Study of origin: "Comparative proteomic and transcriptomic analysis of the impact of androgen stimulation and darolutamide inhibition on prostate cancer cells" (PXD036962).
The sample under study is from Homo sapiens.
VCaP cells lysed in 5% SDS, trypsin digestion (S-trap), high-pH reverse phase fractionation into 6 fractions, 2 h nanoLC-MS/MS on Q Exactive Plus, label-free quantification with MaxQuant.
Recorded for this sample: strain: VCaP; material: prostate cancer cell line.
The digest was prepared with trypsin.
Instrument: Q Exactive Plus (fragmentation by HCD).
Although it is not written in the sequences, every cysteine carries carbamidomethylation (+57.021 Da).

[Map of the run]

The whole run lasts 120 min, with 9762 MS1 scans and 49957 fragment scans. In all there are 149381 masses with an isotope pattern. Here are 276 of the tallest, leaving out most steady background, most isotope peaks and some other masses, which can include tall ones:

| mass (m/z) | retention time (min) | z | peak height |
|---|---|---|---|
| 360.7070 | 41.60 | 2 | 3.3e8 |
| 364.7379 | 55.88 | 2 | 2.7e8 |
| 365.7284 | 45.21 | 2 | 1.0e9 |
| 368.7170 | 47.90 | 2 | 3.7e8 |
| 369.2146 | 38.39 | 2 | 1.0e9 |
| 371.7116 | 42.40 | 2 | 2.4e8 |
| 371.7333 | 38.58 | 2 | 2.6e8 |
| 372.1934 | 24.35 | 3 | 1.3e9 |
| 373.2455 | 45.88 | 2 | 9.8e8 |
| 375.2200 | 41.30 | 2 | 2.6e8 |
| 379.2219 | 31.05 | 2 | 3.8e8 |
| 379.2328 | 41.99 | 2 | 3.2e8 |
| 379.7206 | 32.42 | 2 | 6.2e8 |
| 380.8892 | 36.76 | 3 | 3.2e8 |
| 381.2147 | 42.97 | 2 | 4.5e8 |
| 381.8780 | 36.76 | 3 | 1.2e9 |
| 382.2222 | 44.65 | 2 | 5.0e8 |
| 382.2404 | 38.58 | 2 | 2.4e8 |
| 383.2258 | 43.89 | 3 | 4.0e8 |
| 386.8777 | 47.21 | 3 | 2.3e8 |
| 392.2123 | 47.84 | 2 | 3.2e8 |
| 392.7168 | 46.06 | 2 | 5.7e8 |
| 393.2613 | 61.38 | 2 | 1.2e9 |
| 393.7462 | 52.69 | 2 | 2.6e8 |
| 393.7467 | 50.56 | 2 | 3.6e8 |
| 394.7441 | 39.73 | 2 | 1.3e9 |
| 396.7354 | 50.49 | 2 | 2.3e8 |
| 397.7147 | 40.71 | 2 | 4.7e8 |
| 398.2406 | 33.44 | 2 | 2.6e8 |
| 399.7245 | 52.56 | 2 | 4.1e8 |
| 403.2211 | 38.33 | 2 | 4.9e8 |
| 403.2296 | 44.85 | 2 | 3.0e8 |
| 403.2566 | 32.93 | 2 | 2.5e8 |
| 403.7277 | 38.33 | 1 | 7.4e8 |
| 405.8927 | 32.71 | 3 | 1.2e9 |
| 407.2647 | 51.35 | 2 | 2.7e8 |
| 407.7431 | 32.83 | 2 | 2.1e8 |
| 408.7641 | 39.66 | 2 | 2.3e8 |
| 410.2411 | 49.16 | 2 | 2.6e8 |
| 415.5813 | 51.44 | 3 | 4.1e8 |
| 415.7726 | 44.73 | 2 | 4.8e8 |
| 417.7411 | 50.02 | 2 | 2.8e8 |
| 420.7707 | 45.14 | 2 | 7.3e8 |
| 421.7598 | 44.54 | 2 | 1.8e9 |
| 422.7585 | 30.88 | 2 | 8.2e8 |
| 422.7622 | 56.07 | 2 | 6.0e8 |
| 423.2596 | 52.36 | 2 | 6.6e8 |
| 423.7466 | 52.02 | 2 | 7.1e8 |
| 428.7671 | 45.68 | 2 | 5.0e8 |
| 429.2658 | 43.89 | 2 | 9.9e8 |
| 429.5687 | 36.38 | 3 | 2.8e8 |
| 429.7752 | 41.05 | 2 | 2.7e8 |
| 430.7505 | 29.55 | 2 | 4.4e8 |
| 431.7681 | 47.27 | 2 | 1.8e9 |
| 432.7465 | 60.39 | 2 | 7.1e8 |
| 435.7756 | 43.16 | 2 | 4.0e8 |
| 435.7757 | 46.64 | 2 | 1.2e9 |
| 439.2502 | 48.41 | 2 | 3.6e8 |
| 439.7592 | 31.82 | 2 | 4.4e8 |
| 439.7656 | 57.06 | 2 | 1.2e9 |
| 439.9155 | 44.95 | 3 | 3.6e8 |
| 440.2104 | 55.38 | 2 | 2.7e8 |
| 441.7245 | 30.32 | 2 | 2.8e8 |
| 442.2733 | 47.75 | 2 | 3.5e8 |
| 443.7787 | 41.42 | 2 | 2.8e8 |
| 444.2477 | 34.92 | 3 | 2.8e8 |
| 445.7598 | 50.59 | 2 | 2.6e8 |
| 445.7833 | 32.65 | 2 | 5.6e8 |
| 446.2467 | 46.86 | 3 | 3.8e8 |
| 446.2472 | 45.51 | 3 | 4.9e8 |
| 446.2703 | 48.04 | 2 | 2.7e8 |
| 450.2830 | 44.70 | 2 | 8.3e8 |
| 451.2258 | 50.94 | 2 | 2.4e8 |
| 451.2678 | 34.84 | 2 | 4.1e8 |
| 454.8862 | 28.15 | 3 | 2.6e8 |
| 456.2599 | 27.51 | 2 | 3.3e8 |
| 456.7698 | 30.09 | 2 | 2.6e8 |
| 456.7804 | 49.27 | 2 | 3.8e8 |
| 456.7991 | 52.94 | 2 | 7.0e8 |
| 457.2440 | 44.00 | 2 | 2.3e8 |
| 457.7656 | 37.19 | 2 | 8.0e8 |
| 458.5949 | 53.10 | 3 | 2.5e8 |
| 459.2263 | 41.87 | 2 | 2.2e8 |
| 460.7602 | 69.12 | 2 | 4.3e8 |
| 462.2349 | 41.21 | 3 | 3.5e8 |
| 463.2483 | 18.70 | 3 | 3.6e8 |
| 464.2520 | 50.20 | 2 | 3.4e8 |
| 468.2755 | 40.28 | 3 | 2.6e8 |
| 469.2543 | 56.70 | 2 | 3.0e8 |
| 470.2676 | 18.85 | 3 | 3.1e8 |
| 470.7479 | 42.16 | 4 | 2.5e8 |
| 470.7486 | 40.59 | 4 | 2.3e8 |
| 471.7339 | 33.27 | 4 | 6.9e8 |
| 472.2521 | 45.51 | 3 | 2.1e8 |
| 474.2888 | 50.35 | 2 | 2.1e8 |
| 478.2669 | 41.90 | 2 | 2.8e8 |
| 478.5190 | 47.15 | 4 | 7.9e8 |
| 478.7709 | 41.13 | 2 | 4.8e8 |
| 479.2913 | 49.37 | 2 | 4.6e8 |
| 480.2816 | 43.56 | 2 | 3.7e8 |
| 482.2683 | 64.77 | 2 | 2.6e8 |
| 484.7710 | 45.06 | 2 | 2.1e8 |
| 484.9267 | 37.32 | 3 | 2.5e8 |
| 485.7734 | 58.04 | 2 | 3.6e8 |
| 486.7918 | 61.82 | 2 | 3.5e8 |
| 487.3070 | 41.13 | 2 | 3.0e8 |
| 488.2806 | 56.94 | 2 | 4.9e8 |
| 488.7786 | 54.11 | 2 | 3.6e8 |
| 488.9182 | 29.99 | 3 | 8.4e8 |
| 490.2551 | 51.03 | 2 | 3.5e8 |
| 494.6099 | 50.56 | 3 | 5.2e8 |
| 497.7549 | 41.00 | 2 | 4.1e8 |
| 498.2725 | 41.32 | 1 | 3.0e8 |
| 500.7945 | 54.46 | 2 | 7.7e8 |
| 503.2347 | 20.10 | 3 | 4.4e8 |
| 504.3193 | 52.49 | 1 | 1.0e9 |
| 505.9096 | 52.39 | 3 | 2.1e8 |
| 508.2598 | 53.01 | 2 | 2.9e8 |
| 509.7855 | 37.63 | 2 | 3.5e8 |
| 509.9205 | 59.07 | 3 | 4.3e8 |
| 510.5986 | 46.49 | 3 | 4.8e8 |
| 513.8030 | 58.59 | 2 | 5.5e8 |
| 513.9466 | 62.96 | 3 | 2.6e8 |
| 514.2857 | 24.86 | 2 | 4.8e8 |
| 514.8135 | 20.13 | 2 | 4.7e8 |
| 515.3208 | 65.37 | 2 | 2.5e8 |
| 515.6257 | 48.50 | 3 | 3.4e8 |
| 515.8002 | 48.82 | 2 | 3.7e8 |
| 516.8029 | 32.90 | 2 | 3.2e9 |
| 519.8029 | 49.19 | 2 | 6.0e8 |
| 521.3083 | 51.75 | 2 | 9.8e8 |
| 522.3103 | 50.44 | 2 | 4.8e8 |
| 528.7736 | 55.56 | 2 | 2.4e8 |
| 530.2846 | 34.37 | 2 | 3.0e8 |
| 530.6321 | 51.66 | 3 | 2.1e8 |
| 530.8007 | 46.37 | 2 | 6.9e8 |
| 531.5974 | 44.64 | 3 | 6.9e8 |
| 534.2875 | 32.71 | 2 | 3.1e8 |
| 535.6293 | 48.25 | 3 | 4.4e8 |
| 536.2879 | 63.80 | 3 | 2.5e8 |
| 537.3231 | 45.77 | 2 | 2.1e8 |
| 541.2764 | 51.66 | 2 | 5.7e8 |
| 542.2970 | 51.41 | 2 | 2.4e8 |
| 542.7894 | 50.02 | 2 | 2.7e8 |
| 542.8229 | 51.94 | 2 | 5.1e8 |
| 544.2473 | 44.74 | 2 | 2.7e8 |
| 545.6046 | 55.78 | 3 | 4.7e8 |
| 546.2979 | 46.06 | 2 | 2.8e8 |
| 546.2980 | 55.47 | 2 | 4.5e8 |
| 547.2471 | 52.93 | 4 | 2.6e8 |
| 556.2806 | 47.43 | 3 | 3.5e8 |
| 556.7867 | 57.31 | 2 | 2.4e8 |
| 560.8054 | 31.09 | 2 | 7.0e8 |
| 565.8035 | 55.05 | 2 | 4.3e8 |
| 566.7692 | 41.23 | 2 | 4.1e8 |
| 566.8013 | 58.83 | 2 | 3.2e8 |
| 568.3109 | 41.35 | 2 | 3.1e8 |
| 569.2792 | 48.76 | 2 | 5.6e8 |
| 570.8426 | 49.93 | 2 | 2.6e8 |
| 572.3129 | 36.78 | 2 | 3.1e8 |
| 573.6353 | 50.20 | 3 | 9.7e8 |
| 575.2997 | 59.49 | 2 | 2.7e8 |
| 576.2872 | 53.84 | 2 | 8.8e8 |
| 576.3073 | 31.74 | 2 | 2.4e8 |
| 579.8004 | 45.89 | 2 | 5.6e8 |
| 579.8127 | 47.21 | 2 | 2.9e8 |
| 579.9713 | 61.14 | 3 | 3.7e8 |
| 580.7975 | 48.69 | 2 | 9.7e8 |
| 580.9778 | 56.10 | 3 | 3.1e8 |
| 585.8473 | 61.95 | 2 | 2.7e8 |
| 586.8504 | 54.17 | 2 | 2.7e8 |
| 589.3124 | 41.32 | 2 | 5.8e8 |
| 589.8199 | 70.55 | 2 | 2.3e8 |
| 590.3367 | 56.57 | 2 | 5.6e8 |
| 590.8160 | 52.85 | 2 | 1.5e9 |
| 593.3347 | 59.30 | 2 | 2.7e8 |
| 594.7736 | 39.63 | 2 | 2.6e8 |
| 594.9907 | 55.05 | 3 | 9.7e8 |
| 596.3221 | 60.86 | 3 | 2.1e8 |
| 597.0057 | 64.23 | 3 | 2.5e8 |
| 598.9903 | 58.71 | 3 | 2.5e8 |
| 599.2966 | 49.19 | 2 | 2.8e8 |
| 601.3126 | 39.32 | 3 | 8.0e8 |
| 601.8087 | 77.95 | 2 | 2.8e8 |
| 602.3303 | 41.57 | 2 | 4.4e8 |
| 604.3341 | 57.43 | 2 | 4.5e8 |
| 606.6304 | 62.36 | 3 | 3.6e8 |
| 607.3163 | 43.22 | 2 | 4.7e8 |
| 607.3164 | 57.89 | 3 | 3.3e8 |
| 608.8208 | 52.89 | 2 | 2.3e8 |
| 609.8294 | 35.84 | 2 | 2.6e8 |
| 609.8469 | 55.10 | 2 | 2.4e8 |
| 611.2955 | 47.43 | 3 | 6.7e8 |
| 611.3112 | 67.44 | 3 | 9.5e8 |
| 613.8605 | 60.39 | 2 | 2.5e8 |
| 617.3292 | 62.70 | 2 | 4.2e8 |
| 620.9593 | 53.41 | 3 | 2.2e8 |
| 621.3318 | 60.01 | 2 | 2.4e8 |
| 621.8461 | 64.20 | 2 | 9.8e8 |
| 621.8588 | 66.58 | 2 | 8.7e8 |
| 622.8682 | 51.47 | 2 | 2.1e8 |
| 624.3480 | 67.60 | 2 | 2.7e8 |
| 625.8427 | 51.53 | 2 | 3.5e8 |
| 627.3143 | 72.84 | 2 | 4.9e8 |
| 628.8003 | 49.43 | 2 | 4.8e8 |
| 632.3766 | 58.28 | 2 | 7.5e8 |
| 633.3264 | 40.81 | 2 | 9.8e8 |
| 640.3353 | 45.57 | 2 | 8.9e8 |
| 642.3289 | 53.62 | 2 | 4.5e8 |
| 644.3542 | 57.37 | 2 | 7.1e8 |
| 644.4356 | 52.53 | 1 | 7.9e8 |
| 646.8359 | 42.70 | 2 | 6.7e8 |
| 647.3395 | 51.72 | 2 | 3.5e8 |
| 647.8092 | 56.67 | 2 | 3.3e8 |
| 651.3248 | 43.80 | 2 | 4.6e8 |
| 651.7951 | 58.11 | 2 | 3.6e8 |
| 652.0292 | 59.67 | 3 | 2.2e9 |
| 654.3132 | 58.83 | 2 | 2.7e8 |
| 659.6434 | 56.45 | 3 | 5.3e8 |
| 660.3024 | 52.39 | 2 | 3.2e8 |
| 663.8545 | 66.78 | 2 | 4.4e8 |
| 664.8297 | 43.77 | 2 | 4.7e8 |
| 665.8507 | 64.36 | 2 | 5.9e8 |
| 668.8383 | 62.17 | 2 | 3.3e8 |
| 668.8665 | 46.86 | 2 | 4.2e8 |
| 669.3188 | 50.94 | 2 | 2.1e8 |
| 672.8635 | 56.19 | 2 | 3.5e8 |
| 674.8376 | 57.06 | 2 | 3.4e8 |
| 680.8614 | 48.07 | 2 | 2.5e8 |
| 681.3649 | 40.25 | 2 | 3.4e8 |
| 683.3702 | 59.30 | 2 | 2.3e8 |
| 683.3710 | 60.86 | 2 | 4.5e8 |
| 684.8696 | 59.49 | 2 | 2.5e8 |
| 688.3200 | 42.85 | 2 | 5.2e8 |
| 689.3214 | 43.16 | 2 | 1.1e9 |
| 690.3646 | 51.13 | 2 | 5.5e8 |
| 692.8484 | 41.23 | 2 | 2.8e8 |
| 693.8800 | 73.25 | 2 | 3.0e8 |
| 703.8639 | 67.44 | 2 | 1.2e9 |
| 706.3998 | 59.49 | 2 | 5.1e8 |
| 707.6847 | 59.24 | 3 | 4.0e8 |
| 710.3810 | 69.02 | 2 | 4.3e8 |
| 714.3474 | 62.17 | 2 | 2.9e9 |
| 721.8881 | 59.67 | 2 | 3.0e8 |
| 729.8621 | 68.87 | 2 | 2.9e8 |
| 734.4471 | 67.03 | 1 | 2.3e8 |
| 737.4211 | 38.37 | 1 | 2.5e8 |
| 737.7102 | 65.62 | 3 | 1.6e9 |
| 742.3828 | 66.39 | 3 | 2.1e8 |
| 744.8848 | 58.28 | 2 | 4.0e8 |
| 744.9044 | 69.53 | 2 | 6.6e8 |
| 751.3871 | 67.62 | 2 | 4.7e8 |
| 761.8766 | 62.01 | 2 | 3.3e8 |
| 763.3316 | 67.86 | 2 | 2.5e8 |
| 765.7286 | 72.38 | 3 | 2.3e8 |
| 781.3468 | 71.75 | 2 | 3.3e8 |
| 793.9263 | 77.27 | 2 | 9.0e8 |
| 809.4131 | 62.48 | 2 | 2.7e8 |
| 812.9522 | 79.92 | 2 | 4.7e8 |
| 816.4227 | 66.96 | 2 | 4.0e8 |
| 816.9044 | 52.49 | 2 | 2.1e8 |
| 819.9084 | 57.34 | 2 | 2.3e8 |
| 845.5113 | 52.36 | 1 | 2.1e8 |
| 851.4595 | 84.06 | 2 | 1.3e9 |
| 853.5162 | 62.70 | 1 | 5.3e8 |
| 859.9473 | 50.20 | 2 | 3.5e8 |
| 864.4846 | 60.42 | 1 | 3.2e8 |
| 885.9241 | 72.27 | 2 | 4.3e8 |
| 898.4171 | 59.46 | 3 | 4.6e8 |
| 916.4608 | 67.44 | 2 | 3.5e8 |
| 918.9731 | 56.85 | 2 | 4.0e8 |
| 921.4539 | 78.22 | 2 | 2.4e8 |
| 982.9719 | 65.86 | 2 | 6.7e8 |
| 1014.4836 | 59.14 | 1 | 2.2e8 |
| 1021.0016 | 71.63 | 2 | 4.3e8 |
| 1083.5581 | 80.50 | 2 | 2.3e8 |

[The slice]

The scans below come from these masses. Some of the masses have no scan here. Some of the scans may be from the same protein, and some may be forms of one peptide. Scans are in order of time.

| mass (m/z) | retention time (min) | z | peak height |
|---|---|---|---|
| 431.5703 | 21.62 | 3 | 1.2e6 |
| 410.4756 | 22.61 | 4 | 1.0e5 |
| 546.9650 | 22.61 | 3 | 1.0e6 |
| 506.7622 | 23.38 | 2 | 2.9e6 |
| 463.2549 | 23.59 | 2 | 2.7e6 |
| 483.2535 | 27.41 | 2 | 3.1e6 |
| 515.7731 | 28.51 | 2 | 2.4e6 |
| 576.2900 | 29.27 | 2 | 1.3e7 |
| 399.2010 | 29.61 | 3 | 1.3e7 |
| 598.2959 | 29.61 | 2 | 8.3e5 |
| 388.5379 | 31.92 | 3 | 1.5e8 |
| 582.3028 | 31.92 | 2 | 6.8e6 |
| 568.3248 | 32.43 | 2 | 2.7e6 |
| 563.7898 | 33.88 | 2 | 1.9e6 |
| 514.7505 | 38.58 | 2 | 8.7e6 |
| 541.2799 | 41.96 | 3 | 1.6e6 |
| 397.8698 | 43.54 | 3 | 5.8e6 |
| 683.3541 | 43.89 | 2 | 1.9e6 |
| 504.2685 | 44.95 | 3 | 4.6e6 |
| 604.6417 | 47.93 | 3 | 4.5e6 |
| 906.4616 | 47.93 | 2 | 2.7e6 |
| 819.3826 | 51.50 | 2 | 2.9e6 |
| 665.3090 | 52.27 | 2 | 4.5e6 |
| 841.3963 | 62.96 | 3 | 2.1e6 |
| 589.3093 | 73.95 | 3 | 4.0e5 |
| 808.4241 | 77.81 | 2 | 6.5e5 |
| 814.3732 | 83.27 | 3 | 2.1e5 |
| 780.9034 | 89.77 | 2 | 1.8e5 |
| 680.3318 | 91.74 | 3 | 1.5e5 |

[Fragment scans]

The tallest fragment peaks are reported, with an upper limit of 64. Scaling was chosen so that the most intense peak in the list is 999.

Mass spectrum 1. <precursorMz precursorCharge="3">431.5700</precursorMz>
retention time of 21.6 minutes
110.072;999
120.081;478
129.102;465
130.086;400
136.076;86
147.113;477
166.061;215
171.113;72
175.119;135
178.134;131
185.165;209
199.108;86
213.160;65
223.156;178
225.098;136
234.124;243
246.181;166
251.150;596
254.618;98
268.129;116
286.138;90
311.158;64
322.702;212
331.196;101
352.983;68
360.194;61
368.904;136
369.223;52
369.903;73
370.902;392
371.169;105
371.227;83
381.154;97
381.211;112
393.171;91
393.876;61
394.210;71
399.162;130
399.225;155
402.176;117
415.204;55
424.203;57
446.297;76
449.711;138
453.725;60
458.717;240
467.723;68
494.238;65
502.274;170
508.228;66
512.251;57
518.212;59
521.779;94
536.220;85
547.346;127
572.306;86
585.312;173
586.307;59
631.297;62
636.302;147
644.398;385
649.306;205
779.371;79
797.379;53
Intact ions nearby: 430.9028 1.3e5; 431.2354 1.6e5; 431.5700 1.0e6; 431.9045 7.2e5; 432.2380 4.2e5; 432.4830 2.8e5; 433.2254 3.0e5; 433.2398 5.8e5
Top candidate: LHSSSHPTSIVK
Estimated probability: 99%
Fragment matches:
110.072,imm(H)
251.150,b2
147.113,y1
129.102,y1-H2O
130.086,y1-NH3
644.398,y6
458.717,b9-H2O++
322.702,y6++
185.165,int(IV-CO)
649.306,b6
223.156,a2
246.181,y2
399.225,int(PTSI)
225.098,int(HS)
399.162,int(HSSS)
547.346,y5
268.129,int(PTS-H2O)
521.779,y10++
286.138,int(PTS)
199.108,int(PT)
446.297,y4
171.113,int(PT-CO)
394.210,y11+++ isotope
467.723,b9++
494.238,b5-H2O
213.160,int(IV)
631.297,b6-H2O
393.876,y11+++
512.251,b5
424.203,b8++
415.204,b8-H2O++

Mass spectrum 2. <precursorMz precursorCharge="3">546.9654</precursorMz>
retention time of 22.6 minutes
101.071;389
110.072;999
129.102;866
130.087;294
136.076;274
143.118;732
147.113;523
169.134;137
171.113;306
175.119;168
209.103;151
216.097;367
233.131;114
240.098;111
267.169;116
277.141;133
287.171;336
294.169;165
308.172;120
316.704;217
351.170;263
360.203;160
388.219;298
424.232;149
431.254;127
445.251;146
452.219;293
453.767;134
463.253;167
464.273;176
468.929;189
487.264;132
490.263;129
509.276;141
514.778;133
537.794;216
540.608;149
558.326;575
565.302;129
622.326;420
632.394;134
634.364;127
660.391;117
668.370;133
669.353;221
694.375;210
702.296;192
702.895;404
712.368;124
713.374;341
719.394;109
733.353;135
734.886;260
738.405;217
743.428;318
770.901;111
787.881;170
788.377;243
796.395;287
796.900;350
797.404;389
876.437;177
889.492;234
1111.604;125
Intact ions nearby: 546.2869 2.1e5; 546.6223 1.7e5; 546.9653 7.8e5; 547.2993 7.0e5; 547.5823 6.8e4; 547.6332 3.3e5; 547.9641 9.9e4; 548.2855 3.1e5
Top candidate: VAHRPVTQQGLTGM[Oxidation]K
Estimated probability: 99%
Fragment matches:
110.072,imm(H)
129.102,y1-H2O
143.118,a2
558.326,y6-CH4SO
147.113,y1
622.326,y6
101.071,imm(Q)
287.171,y3-CH4SO
743.428,b7-H2O
171.113,b2
388.219,y4-CH4SO
130.087,y1-NH3
452.219,y4
351.170,y3
734.886,y13++
889.492,b8
537.794,b10++
464.273,b4
445.251,b8++
509.276,b9++
733.353,y7-NH3
632.394,a6
565.302,y5
490.263,y13+++
1111.604,y11-CH4SO
308.172,b3
660.391,b6

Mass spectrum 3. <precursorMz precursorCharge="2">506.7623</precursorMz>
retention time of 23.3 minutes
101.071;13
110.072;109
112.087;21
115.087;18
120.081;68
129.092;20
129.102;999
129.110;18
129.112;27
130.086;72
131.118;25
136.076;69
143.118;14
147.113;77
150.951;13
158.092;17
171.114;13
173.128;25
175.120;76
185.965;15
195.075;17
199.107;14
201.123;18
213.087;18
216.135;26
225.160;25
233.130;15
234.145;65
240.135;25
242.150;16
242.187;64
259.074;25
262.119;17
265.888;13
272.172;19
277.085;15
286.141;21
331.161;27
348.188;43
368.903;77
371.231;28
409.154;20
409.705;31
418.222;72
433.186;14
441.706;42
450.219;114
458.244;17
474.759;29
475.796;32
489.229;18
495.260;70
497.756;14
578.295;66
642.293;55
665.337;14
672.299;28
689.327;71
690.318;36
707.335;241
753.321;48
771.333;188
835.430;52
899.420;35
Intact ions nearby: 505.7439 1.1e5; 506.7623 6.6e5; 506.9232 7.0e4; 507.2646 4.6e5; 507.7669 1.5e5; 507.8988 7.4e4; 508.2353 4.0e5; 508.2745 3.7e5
Top candidate: LKEM[Oxidation]FNSK
Estimated probability: 99%
Fragment matches:
129.102,y1-H2O
707.335,y6-CH4SO
771.333,y6
450.219,y7++
147.113,y1
418.222,y7-CH4SO++
130.086,y1-NH3
495.260,y4
120.081,imm(F)
578.295,y5-CH4SO
234.145,y2
242.187,b2
642.293,y5
835.430,y7-CH4SO
753.321,y6-H2O
348.188,y3
441.706,y7-NH3++
899.420,y7
474.759,precursor-CH4SO++
371.231,b3
331.161,y3-NH3
216.135,y2-H2O
225.160,b2-NH3
409.154,int(M[Oxidation]FN)
497.756,precursor-H2O++
665.337,b5

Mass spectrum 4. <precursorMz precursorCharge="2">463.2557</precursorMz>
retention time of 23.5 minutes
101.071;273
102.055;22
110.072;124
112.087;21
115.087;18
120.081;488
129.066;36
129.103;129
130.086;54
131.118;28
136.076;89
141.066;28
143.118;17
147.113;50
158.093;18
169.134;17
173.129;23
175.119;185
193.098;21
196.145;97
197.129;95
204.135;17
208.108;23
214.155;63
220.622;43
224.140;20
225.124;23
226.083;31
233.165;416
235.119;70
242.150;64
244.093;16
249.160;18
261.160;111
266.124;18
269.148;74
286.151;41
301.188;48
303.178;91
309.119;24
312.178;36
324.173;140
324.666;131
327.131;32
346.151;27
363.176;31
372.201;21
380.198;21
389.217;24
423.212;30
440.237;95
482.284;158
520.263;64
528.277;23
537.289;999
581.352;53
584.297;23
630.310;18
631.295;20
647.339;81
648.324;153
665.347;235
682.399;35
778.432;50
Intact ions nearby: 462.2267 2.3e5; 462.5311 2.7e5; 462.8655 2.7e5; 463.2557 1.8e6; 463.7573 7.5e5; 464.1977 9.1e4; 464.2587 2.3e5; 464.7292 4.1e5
Top candidate: FLQPHQR
Estimated probability: 99%
Fragment matches:
537.289,y4
120.081,imm(F)
233.165,a2
101.071,imm(Q)
665.347,y5
175.119,y1
648.324,y5-NH3
324.666,y5-NH3++
110.072,imm(H)
261.160,b2
440.237,y3
303.178,y2
269.148,y4++
235.119,int(PH)
520.263,y4-NH3
242.150,int(LQ)
214.155,int(LQ-CO)
778.432,y6
286.151,y2-NH3
363.176,int(QPH)
423.212,y3-NH3
389.217,b3
112.087,imm(R-NH3)
158.093,y1-NH3
266.124,int(HQ)

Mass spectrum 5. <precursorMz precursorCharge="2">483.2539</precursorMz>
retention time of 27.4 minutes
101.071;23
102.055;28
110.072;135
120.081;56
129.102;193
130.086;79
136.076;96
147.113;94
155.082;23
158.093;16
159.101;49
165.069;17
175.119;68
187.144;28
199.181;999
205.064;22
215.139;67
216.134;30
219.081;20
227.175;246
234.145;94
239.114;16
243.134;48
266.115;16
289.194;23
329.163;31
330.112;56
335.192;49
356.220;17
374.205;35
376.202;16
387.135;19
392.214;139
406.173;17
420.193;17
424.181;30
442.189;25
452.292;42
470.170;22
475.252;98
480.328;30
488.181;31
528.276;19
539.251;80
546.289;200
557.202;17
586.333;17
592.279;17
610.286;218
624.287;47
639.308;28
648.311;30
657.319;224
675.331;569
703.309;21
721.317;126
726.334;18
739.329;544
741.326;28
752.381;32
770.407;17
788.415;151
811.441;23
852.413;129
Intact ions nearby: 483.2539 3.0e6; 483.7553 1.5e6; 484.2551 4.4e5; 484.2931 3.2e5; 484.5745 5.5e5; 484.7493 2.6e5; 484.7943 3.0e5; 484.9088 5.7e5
Top candidate: LLEAM[Oxidation]GTSK
Estimated probability: 99%
Fragment matches:
199.181,a2
675.331,y7-CH4SO
739.329,y7
227.175,b2
610.286,y6
546.289,y6-CH4SO
129.102,y1-H2O
788.415,y8-CH4SO
392.214,y4
852.413,y8
721.317,y7-H2O
475.252,y5-CH4SO
147.113,y1
234.145,y2
539.251,y5
130.086,y1-NH3
215.139,int(LE-CO)
335.192,y3
243.134,int(LE)
374.205,y4-H2O
216.134,y2-H2O
102.055,imm(E)
205.064,int(M[Oxidation]G)
219.081,int(AM[Oxidation])
592.279,y6-H2O
356.220,b3

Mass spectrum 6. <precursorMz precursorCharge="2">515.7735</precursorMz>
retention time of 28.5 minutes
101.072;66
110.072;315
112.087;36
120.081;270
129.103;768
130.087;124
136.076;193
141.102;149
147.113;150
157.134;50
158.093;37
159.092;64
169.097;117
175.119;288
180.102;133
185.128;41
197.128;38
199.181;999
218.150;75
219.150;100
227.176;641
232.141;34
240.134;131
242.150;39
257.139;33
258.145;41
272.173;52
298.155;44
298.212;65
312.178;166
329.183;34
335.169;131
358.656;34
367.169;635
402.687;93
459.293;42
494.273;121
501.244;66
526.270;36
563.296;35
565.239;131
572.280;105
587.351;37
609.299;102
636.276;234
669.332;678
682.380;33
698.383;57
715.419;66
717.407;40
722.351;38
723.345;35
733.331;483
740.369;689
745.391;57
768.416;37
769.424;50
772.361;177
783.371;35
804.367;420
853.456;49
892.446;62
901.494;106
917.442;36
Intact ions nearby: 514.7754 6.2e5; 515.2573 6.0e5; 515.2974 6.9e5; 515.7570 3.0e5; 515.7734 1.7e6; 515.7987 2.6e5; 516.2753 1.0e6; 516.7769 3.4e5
Top candidate: IIAPANM[Oxidation]ER
Estimated probability: 90%
Alternative assignments: IIASHTM[Oxidation]NK 10%
The evidence is split between these peptides.
Fragment matches for the leading candidate:
199.181,a2
740.369,y7-CH4SO
669.332,y6-CH4SO
227.176,b2
367.169,y6++
733.331,y6
804.367,y7
175.119,y1
636.276,y5
335.169,y6-CH4SO++
240.134,int(APA)
565.239,y4
572.280,y5-CH4SO
402.687,y7++
501.244,y4-CH4SO
298.212,b3
853.456,y8-CH4SO
158.093,y1-NH3
917.442,y8
112.087,imm(R-NH3)
358.656,y6-NH3++

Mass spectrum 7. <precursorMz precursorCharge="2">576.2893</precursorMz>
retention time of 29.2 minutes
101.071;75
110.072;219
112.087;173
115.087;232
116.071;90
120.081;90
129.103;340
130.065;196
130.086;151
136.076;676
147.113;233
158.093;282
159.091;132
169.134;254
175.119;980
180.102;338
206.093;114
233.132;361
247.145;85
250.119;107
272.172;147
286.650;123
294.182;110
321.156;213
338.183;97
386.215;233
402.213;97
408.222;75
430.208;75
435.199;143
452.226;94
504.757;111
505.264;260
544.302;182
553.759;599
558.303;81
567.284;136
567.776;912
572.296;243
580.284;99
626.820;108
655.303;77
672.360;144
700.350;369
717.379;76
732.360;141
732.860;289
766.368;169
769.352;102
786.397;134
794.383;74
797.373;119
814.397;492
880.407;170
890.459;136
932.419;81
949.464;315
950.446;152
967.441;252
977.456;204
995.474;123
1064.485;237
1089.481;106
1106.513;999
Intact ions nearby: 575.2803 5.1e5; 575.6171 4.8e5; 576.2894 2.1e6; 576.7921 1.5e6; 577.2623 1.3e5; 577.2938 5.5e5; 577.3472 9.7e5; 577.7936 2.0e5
Top candidate: no reliable match

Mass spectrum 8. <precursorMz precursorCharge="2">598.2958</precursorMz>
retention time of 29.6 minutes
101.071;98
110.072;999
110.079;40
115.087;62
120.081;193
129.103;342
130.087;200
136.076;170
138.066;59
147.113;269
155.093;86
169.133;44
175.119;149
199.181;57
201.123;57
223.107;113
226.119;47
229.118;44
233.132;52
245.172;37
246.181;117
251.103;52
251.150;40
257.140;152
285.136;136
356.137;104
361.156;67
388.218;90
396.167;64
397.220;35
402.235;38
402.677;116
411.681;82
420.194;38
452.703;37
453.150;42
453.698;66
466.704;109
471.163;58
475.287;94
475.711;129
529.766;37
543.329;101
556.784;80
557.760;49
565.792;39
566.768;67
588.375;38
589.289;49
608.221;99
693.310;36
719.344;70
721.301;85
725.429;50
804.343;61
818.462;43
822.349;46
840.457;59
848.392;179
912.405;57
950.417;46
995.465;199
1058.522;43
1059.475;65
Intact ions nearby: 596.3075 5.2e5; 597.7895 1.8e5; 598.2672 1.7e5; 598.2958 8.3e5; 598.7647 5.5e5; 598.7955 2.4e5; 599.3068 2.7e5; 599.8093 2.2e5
Top candidate: HW[Dioxidation]DHLTQVK
Estimated probability: 90%
Fragment matches:
110.072,imm(H)
129.103,y1-H2O
147.113,y1
130.087,y1-NH3
475.711,b7++
246.181,y2
402.677,b6-H2O++
466.704,b7-H2O++
356.137,b2
608.221,b4
101.071,imm(Q)
475.287,y4
721.301,b5
411.681,b6++
361.156,b5++
804.343,b6-H2O
840.457,y7
471.163,b3
725.429,y6
589.289,precursor-H2O++
822.349,b6
950.417,b7
1058.522,y8
453.150,b3-H2O
251.150,int(HL)
588.375,y5
529.766,y8++
693.310,a5

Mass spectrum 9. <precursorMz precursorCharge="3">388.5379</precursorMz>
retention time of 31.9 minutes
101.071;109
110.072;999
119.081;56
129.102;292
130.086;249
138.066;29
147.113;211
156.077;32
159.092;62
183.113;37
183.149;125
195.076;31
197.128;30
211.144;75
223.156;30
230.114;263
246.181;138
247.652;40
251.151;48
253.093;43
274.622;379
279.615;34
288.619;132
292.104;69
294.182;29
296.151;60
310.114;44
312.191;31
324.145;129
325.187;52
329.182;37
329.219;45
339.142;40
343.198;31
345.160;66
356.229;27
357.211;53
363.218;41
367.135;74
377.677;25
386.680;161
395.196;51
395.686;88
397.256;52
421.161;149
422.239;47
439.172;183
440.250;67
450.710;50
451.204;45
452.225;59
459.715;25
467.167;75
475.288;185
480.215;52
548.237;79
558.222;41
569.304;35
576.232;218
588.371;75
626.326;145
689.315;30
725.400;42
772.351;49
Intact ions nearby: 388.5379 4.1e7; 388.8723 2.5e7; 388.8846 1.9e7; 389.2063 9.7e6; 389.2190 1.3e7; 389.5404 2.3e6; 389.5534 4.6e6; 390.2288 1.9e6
Against scan 8, this peptide measures about 31.99 Da lighter. The peaks in common include that scan's y1, y2, y4 and y5. Shifted by that mass, divided by the ion's charge: scan 8's b2 to 324.145, b3 to 439.172, b4 to 576.232, b5 to 689.315, b5++ to 345.160.
Top candidate: HWDHLTQVK
Estimated probability: 99%
Fragment matches:
110.072,imm(H)
129.102,y1-H2O
230.114,int(TQ)
130.086,y1-NH3
576.232,b4
147.113,y1
475.288,y4
439.172,b3
386.680,b6-H2O++
421.161,b3-H2O
246.181,y2
288.619,b4++
324.145,b2
101.071,imm(Q)
395.686,b6++
548.237,a4
588.371,y5
345.160,b5++
159.092,imm(W)
296.151,a2
357.211,y3-NH3
325.187,int(LTQ-H2O)
450.710,b7-H2O++
772.351,b6-H2O
251.151,int(HL)
451.204,b7-NH3++
253.093,int(DH)
363.218,y6++
558.222,b4-H2O
329.182,int(TQV)
279.615,b4-H2O++
343.198,int(LTQ)
689.315,b5
223.156,int(HL-CO)
356.229,y3-H2O
459.715,b7++

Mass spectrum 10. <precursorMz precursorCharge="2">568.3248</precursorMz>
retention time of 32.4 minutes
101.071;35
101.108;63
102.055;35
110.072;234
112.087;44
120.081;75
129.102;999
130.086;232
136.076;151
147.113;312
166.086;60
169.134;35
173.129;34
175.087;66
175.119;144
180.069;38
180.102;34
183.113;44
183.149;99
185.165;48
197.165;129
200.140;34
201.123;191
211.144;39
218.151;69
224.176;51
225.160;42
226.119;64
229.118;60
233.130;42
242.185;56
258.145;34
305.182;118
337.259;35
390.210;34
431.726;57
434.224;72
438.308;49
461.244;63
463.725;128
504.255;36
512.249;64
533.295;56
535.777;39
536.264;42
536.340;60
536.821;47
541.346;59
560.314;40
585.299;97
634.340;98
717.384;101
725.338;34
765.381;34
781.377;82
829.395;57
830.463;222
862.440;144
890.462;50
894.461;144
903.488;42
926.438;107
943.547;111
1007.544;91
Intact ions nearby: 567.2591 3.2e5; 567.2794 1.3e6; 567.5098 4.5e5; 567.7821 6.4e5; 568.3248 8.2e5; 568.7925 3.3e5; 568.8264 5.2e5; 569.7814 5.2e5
Top candidate: KLLM[Oxidation]TVESAK
Estimated probability: 99%
Fragment matches:
129.102,y1-H2O
147.113,y1
130.086,y1-NH3
830.463,y8-CH4SO
201.123,y2-NH3
894.461,y8
305.182,y3
943.547,y9-CH4SO
634.340,y6
1007.544,y9
781.377,y7
434.224,y4
218.151,y2
101.108,a1
461.244,int(LM[Oxidation]TV)
242.185,b2
533.295,y5
224.176,b2-H2O
438.308,b4-CH4SO
225.160,b2-NH3
337.259,b3-H2O
102.055,imm(E)
200.140,y2-H2O
258.145,y5-H2O++

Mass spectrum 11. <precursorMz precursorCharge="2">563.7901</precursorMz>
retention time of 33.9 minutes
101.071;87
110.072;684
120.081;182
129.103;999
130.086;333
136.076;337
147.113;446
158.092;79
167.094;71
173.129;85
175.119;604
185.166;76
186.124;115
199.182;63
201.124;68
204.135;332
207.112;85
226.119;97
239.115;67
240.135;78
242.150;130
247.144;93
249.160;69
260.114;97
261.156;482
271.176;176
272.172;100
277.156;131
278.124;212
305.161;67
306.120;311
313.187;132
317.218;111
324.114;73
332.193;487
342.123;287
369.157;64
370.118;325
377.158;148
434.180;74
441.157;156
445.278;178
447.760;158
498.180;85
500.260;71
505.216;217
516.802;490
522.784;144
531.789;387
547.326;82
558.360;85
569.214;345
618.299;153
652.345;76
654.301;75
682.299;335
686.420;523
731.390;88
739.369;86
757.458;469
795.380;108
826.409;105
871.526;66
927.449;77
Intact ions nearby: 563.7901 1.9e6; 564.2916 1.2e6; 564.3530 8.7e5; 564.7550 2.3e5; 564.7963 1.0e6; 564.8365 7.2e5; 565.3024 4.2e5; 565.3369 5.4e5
Top candidate: [Formyl]-M[Oxidation]GHAGAIIAGGK
Estimated probability: 85%
Fragment matches:
129.103,y1-H2O
110.072,imm(H)
686.420,y8
332.193,y4
261.156,y3
757.458,y9
147.113,y1
531.789,precursor-CH4SO++
569.214,b6
682.299,b7
130.086,y1-NH3
204.135,y2
370.118,b3
306.120,b3-CH4SO
342.123,a3
505.216,b6-CH4SO
445.278,y5
447.760,y10++
441.157,b4
618.299,b7-CH4SO
377.158,b4-CH4SO
313.187,int(AGAI)
242.150,int(GAI)
186.124,y2-H2O
795.380,b8
558.360,y6
498.180,b5
654.301,a7
434.180,b5-CH4SO

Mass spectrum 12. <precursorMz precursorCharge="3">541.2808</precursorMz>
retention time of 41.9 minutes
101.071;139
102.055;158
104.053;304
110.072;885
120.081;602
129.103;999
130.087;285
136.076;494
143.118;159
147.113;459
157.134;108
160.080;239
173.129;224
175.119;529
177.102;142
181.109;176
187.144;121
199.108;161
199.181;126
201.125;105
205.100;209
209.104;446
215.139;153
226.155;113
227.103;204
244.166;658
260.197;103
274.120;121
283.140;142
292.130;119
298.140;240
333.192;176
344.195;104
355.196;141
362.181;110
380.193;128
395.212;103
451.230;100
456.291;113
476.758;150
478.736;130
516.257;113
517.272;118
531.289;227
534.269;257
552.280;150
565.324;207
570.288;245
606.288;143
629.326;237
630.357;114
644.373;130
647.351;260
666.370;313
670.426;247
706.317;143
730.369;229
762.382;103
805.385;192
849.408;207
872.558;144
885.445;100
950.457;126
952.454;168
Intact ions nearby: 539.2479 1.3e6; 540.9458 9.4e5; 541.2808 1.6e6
Top candidate: EIHATIPETGLM[Oxidation]HR at M+1
Estimated probability: 99%
Fragment matches:
110.072,imm(H)
175.119,y1
666.370,y6-CH4SO
104.053,imm(M)
647.351,b6-H2O
534.269,b5-H2O
629.326,y5
730.369,y6
565.324,y5-CH4SO
102.055,a1
215.139,a2
552.280,b5
478.736,y8++
380.193,b3
362.181,b3-H2O
451.230,b4

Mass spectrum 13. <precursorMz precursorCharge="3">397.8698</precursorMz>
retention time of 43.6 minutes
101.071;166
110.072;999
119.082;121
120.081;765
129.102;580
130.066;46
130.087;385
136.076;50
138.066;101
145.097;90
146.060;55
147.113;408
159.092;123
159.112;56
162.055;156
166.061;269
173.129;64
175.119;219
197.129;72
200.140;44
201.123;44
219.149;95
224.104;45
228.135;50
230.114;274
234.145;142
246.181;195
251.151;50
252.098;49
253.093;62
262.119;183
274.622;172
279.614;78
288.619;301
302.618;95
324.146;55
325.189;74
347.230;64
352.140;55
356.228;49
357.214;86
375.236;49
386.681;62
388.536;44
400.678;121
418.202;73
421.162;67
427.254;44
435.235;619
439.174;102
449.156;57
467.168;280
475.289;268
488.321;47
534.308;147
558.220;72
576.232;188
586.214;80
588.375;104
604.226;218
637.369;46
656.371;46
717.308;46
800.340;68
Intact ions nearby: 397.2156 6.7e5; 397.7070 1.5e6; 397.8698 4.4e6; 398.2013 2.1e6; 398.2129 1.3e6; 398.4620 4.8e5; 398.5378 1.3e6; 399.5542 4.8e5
Against scan 9, this peptide measures about 28.00 Da heavier. Recurring here: that scan's y1, y2, y4 and y5. Moved by the same mass, divided by the ion's charge: that scan's b2 to 352.140, b3 to 467.168, b4 to 604.226, b4++ to 302.618, b5 to 717.308.
Top candidate: [Formyl]-HWDHLTQVK
Estimated probability: 85%
Fragment matches:
110.072,imm(H)
129.102,y1-H2O
147.113,y1
130.087,y1-NH3
467.168,b3
230.114,int(TQ)
166.061,b1
475.289,y4
604.226,b4
246.181,y2
576.232,a4
101.071,imm(Q)
159.092,imm(W)
400.678,b6-H2O++
588.375,y5
439.174,a3
138.066,a1
302.618,b4++
357.214,y3-NH3
586.214,b4-H2O
253.093,int(DH)
449.156,b3-H2O
324.146,a2
352.140,b2
228.135,int(QV)
251.151,int(HL)
356.228,y3-H2O
717.308,b5
200.140,int(QV-CO)

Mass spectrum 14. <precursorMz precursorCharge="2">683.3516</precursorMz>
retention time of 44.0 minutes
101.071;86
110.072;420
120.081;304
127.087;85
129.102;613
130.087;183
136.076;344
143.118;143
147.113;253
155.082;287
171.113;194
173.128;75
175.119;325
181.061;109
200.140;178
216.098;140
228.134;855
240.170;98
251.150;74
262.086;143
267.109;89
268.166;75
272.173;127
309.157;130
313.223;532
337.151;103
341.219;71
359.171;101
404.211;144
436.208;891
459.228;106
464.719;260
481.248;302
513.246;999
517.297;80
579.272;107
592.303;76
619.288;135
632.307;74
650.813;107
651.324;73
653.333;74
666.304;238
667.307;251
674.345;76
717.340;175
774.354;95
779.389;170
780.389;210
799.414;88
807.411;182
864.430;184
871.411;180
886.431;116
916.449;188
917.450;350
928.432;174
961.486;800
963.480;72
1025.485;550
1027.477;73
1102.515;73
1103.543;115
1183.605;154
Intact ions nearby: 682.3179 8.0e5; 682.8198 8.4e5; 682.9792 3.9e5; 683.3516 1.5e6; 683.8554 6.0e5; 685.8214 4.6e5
Top candidate: LGGLPGPGPM[Oxidation]SNPR
Estimated probability: 99%
Fragment matches:
513.246,y10++
436.208,y8++
228.134,b3
961.486,y10-CH4SO
1025.485,y10
313.223,a4
175.119,y1
481.248,y10-CH4SO++
464.719,y9++
171.113,b2
864.430,y9-CH4SO
807.411,y8-CH4SO
871.411,y8
200.140,a3
717.340,y6
928.432,y9
404.211,y8-CH4SO++
143.118,a2
309.157,int(PGPG)
272.173,y2
774.354,y7
674.345,precursor-H2O++
268.166,int(GLP)
653.333,y6-CH4SO
341.219,b4
Apparently also in the isolation window: NM[Oxidation]SVHLSPCFR/2 at m/z 682.32, with b2 262.086, y4 579.272, y5 666.304, y6 779.389, y7 916.449

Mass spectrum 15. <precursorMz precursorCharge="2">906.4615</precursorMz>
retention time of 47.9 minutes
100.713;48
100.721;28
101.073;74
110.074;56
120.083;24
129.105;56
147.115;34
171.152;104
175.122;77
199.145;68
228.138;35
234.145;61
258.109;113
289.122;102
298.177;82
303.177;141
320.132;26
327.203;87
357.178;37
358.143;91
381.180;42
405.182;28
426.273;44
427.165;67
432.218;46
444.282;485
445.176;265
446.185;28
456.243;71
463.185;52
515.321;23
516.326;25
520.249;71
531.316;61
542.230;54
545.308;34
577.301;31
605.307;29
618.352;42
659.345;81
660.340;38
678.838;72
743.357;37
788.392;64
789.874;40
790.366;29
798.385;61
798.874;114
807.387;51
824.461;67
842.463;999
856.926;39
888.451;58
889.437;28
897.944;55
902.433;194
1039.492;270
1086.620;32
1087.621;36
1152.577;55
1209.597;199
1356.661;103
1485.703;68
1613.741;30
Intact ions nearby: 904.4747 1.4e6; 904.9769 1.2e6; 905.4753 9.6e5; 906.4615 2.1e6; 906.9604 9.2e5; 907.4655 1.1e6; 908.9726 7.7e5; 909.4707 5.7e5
Top candidate: VVQEFGLHNENLEQR
Estimated probability: 99%
Fragment matches:
1039.492,y8
1209.597,y10
902.433,y7
303.177,y2
798.874,y13-NH3++
258.109,int(QE)
171.152,a2
1356.661,y11
327.203,b3
659.345,y5
175.122,y1
678.838,y11++
456.243,b4
520.249,y8++
1485.703,y12
199.145,b2
788.392,y6
798.385,y13-H2O++
110.074,imm(H)
1152.577,y9
897.944,precursor-NH3++
807.387,y13++
432.218,y3
856.926,y14++
660.340,b6
743.357,y12++
357.178,int(VQE)
545.308,y4
1613.741,y13
605.307,y10++
120.083,imm(F)

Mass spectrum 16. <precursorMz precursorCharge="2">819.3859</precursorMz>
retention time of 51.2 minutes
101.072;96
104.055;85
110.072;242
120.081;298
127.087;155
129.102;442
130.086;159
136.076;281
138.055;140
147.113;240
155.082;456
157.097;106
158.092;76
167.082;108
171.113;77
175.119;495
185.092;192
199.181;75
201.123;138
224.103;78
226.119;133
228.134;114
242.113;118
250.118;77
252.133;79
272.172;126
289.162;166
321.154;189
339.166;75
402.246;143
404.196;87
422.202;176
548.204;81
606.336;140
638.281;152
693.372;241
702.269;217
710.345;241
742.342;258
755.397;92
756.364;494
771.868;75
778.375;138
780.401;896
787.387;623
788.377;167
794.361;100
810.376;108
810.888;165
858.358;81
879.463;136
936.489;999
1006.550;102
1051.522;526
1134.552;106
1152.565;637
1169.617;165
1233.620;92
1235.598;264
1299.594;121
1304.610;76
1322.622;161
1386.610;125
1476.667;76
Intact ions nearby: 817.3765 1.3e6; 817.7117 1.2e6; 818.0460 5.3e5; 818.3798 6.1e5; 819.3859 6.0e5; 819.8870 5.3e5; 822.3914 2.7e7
Top candidate: PGPSM[Oxidation]TDGVSSGFLNR
Estimated probability: 99%
Fragment matches:
936.489,y9
780.401,y7
1152.565,y11
787.387,precursor-CH4SO++
1051.522,y10
175.119,y1
155.082,b2
129.102,int(GV-CO)
120.081,imm(F)
1235.598,y12-CH4SO
742.342,y14++
693.372,y6
710.345,y14-CH4SO++
702.269,b7
185.092,int(PS)
321.154,b4-H2O
422.202,b5-CH4SO
289.162,y2
127.087,a2
638.281,b7-CH4SO
402.246,y3
606.336,y5
879.463,y8
1386.610,y13
1299.594,y12
242.113,int(GPS)
228.134,int(LN)
167.082,int(PS-H2O)
810.376,precursor-H2O++
157.097,int(GV)
1134.552,y11-H2O
104.055,imm(M)
548.204,int(PSM[Oxidation]TD)
858.358,b9
252.133,b3
224.103,int(GPS-H2O)
158.092,y1-NH3
339.166,b4

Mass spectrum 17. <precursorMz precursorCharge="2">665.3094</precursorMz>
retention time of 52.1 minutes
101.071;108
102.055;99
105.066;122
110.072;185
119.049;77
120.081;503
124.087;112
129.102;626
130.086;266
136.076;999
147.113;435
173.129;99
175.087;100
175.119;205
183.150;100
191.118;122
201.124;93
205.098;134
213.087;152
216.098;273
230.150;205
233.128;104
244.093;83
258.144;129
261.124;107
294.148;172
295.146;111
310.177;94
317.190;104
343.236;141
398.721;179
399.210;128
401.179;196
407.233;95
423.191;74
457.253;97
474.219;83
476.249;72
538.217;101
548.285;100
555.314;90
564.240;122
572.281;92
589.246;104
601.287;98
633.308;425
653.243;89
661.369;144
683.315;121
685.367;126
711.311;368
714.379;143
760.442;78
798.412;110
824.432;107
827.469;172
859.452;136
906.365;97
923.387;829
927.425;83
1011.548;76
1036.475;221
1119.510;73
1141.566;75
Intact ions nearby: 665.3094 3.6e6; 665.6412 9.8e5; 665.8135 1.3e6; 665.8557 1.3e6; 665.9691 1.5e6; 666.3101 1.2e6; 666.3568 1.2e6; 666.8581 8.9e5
Top candidate: REDYFPDLM[Oxidation]K
Estimated probability: 90%
Fragment matches:
136.076,imm(Y)
923.387,b7
129.102,y1-H2O
120.081,imm(F)
147.113,y1
633.308,precursor-CH4SO++
711.311,b5
130.086,y1-NH3
1036.475,b8
230.150,y2-CH4SO
401.179,b3
294.148,y2
343.236,y3-CH4SO
564.240,b4
683.315,a5
102.055,imm(E)
906.365,b7-NH3
407.233,y3
555.314,y5-CH4SO
1119.510,b9-CH4SO

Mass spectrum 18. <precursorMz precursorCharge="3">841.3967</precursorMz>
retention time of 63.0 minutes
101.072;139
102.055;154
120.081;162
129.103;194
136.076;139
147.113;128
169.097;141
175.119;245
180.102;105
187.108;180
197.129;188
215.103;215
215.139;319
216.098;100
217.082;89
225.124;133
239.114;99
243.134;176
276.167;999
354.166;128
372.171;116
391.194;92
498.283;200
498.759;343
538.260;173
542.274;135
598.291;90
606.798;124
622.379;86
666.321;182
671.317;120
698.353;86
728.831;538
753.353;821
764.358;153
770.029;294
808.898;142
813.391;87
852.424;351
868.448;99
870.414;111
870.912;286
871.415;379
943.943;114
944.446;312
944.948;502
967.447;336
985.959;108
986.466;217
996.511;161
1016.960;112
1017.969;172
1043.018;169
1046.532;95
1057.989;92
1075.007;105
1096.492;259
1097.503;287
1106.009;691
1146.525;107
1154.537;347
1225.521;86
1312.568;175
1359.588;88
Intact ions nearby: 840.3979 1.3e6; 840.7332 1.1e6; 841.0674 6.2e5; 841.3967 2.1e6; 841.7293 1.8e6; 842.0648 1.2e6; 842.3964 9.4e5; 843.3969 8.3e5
Top candidate: VDPPFRPCLQSEEDVSQFDTR
Estimated probability: 99%
Fragment matches:
276.167,y2
753.353,y6
1106.009,y18++
852.424,y7
1154.537,y19++
967.447,y8
770.029,y19+++
1097.503,y18-NH3++
1096.492,y9
175.119,y1
215.103,b2
498.283,int(PPFR)
666.321,y5
187.108,a2
1312.568,y11
538.260,y4
120.081,imm(F)
102.055,imm(E)
101.072,imm(Q)
216.098,int(QS)
391.194,y3
217.082,int(SE)

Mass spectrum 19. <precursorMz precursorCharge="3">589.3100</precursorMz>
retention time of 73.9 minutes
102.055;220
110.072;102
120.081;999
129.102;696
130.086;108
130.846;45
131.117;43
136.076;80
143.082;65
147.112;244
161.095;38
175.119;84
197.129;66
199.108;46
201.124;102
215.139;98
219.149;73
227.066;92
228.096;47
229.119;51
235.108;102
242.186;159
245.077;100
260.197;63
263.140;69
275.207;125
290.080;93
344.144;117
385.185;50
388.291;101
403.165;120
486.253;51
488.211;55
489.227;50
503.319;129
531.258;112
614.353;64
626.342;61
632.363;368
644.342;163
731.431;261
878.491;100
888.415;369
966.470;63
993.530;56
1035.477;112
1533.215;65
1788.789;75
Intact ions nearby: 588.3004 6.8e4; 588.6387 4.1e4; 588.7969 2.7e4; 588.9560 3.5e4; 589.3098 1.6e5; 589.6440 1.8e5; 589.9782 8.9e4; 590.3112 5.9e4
Top candidate: KLCELEDFVEDLKK
Estimated probability: 99%
Fragment matches:
120.081,imm(F)
129.102,y1-H2O
888.415,b7
632.363,y5
731.431,y6
147.112,y1
102.055,imm(E)
644.342,b5
242.186,b2
503.319,y4
275.207,y2
403.165,int(LCE)
344.144,int(VED)
1035.477,b8
531.258,b4
130.086,y1-NH3
201.124,int(VE-CO)
388.291,y3
245.077,int(ED)
878.491,y7
290.080,int(CE)
227.066,int(ED-H2O)
614.353,y5-H2O
993.530,y8
486.253,int(EDLK)
229.119,int(VE)
385.185,b3-NH3

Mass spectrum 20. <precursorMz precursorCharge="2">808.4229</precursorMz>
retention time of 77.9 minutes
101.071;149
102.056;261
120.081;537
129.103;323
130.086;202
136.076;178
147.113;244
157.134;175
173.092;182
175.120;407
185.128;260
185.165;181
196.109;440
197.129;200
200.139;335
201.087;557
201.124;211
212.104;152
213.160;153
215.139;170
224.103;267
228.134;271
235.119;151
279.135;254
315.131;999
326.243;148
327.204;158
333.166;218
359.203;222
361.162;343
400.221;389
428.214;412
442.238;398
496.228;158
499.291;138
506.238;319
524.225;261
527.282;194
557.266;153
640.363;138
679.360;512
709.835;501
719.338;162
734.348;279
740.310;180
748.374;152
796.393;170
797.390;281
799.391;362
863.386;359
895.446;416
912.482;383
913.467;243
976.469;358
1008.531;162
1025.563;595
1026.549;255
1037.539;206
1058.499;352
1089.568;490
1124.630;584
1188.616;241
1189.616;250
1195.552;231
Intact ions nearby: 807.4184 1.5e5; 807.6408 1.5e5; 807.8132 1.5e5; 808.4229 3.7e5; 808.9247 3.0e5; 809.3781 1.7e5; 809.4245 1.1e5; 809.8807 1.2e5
Top candidate: AENIVLLELDM[Oxidation]PSR
Estimated probability: 99%
Fragment matches:
315.131,b3
1025.563,y9-CH4SO
1124.630,y10-CH4SO
201.087,b2
1089.568,y9
428.214,b4
175.120,y1
442.238,y4-CH4SO
400.221,a4
912.482,y8-CH4SO
799.391,y7-CH4SO
863.386,y7
976.469,y8
506.238,y4
734.348,y6
102.056,imm(E)
1189.616,y10 isotope
1188.616,y10
359.203,y3
527.282,b5
173.092,a2
327.204,int(NIV)
557.266,y5-CH4SO
326.243,int(IVL)
640.363,b6

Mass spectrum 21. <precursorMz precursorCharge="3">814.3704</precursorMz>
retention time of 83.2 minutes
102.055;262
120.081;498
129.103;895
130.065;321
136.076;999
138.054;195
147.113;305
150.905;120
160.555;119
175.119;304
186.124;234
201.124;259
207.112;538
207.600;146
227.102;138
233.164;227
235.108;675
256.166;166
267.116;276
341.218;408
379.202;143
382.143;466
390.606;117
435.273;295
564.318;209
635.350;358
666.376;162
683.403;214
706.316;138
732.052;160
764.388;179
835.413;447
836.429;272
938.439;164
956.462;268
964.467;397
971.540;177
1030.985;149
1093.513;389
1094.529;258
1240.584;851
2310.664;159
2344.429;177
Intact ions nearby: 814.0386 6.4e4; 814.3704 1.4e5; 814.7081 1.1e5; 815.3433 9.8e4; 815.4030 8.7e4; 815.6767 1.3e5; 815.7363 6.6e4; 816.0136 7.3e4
Top candidate: YAM[Oxidation]FLEDEGKFEEAEAEFIR at M+1
Estimated probability: 99%
Fragment matches:
136.076,imm(Y)
1240.584,y10
235.108,b2
207.112,a2
120.081,imm(F)
382.143,b3
964.467,y8
1093.513,y9
635.350,y5
175.119,y1
435.273,y3
956.462,y16++
102.055,imm(E)
186.124,int(GK)
564.318,y4
764.388,y6

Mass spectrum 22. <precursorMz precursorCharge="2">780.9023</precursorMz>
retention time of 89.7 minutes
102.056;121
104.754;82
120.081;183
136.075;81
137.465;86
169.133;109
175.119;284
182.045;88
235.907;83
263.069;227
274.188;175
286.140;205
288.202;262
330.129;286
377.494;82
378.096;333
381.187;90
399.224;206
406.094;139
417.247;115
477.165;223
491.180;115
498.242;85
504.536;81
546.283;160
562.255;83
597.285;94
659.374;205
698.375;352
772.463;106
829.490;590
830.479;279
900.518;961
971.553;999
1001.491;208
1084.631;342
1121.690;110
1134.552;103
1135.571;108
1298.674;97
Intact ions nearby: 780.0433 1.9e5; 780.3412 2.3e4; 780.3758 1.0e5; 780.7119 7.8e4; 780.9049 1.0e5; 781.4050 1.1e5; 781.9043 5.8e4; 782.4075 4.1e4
Top candidate: VDDM[Oxidation]LAAGLLEELR
Estimated probability: 99%
Fragment matches:
971.553,y9
900.518,y8
829.490,y7
1084.631,y10
378.096,int(DDM[Oxidation])
330.129,b3
175.119,y1
288.202,y2
263.069,int(DM[Oxidation])
477.165,b4
659.374,y5
546.283,y4
102.056,imm(E)
417.247,y3
491.180,int(DDM[Oxidation]L)
772.463,y6
597.285,b6-CH4SO

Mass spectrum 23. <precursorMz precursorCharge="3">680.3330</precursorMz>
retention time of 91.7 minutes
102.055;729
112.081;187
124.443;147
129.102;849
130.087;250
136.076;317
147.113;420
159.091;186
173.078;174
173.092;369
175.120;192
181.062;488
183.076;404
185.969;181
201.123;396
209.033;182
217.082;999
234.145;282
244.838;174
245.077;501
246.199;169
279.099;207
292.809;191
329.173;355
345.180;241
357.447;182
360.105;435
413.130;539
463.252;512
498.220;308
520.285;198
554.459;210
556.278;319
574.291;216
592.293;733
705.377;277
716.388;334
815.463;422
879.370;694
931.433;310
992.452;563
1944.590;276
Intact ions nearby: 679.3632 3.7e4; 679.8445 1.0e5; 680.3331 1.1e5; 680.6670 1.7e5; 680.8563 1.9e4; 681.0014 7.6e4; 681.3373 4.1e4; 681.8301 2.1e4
Top candidate: DEDYLKDIVENLETQSK
Estimated probability: 99%
Fragment matches:
217.082,a2
129.102,y1-H2O
592.293,y5
102.055,imm(E)
879.370,b7
992.452,b8
463.252,y4
245.077,b2
360.105,b3
147.113,y1
173.092,y3-NH3++
136.076,imm(Y)
931.433,y8-NH3
234.145,y2
705.377,y6
130.087,y1-NH3
345.180,y3-NH3
279.099,int(DY)

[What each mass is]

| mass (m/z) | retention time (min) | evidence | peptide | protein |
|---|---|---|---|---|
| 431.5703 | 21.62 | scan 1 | LHSSSHPTSIVK | USP33 |
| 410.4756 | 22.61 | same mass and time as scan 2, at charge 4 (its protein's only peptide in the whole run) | VAHRPVTQQGLTGM[Oxidation]K | IFT74 (rests on one peptide) |
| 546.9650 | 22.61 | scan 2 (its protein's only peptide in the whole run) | VAHRPVTQQGLTGM[Oxidation]K | IFT74 (rests on one peptide) |
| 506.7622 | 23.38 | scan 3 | LKEM[Oxidation]FNSK | GALK2 |
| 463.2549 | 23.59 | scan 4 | FLQPHQR | SDAD1 |
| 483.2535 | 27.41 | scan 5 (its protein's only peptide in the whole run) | LLEAM[Oxidation]GTSK | FAM32A (rests on one peptide) |
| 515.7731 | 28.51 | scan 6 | IIAPANM[Oxidation]ER | - |
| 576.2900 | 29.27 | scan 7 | unassigned | - |
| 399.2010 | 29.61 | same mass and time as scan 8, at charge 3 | HW[Dioxidation]DHLTQVK | ECHS1 |
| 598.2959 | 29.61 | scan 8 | HW[Dioxidation]DHLTQVK | ECHS1 |
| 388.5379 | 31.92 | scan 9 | HWDHLTQVK | ECHS1 |
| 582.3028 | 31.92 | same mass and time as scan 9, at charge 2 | HWDHLTQVK | ECHS1 |
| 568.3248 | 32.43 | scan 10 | KLLM[Oxidation]TVESAK | SETD3 |
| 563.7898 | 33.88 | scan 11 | [Formyl]-M[Oxidation]GHAGAIIAGGK | SUCLG1 |
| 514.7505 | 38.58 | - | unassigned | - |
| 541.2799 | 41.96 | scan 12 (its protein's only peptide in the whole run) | EIHATIPETGLM[Oxidation]HR at M+1 | NRDE2 (rests on one peptide) |
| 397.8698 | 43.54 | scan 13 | [Formyl]-HWDHLTQVK | ECHS1 |
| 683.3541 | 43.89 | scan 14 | LGGLPGPGPM[Oxidation]SNPR | DERPC |
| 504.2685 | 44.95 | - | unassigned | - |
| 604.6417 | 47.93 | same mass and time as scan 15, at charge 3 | VVQEFGLHNENLEQR | TUT7 |
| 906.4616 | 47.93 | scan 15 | VVQEFGLHNENLEQR | TUT7 |
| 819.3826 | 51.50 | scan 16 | PGPSM[Oxidation]TDGVSSGFLNR | PDE4DIP (or a close relative) |
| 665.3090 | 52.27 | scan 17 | REDYFPDLM[Oxidation]K | SETD3 |
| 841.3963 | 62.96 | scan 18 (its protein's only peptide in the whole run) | VDPPFRPCLQSEEDVSQFDTR | RPS6KB2 (rests on one peptide) |
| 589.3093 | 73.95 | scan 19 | KLCELEDFVEDLKK | KIAA1217 |
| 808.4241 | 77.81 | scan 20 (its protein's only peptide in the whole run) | AENIVLLELDM[Oxidation]PSR | KIF3B (rests on one peptide) |
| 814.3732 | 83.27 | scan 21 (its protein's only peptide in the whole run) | YAM[Oxidation]FLEDEGKFEEAEAEFIR at M+1 | IFT172 (rests on one peptide) |
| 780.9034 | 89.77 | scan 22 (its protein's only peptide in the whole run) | VDDM[Oxidation]LAAGLLEELR | TRIT1 (rests on one peptide) |
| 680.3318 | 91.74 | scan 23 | DEDYLKDIVENLETQSK | HAUS3 |

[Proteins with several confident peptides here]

- Scans 10 and 17: 2 peptides of Actin-histidine N-methyltransferase (SETD3, Q86TU7). These scans cover residues 75-84 and 126-135 of its 594 residues.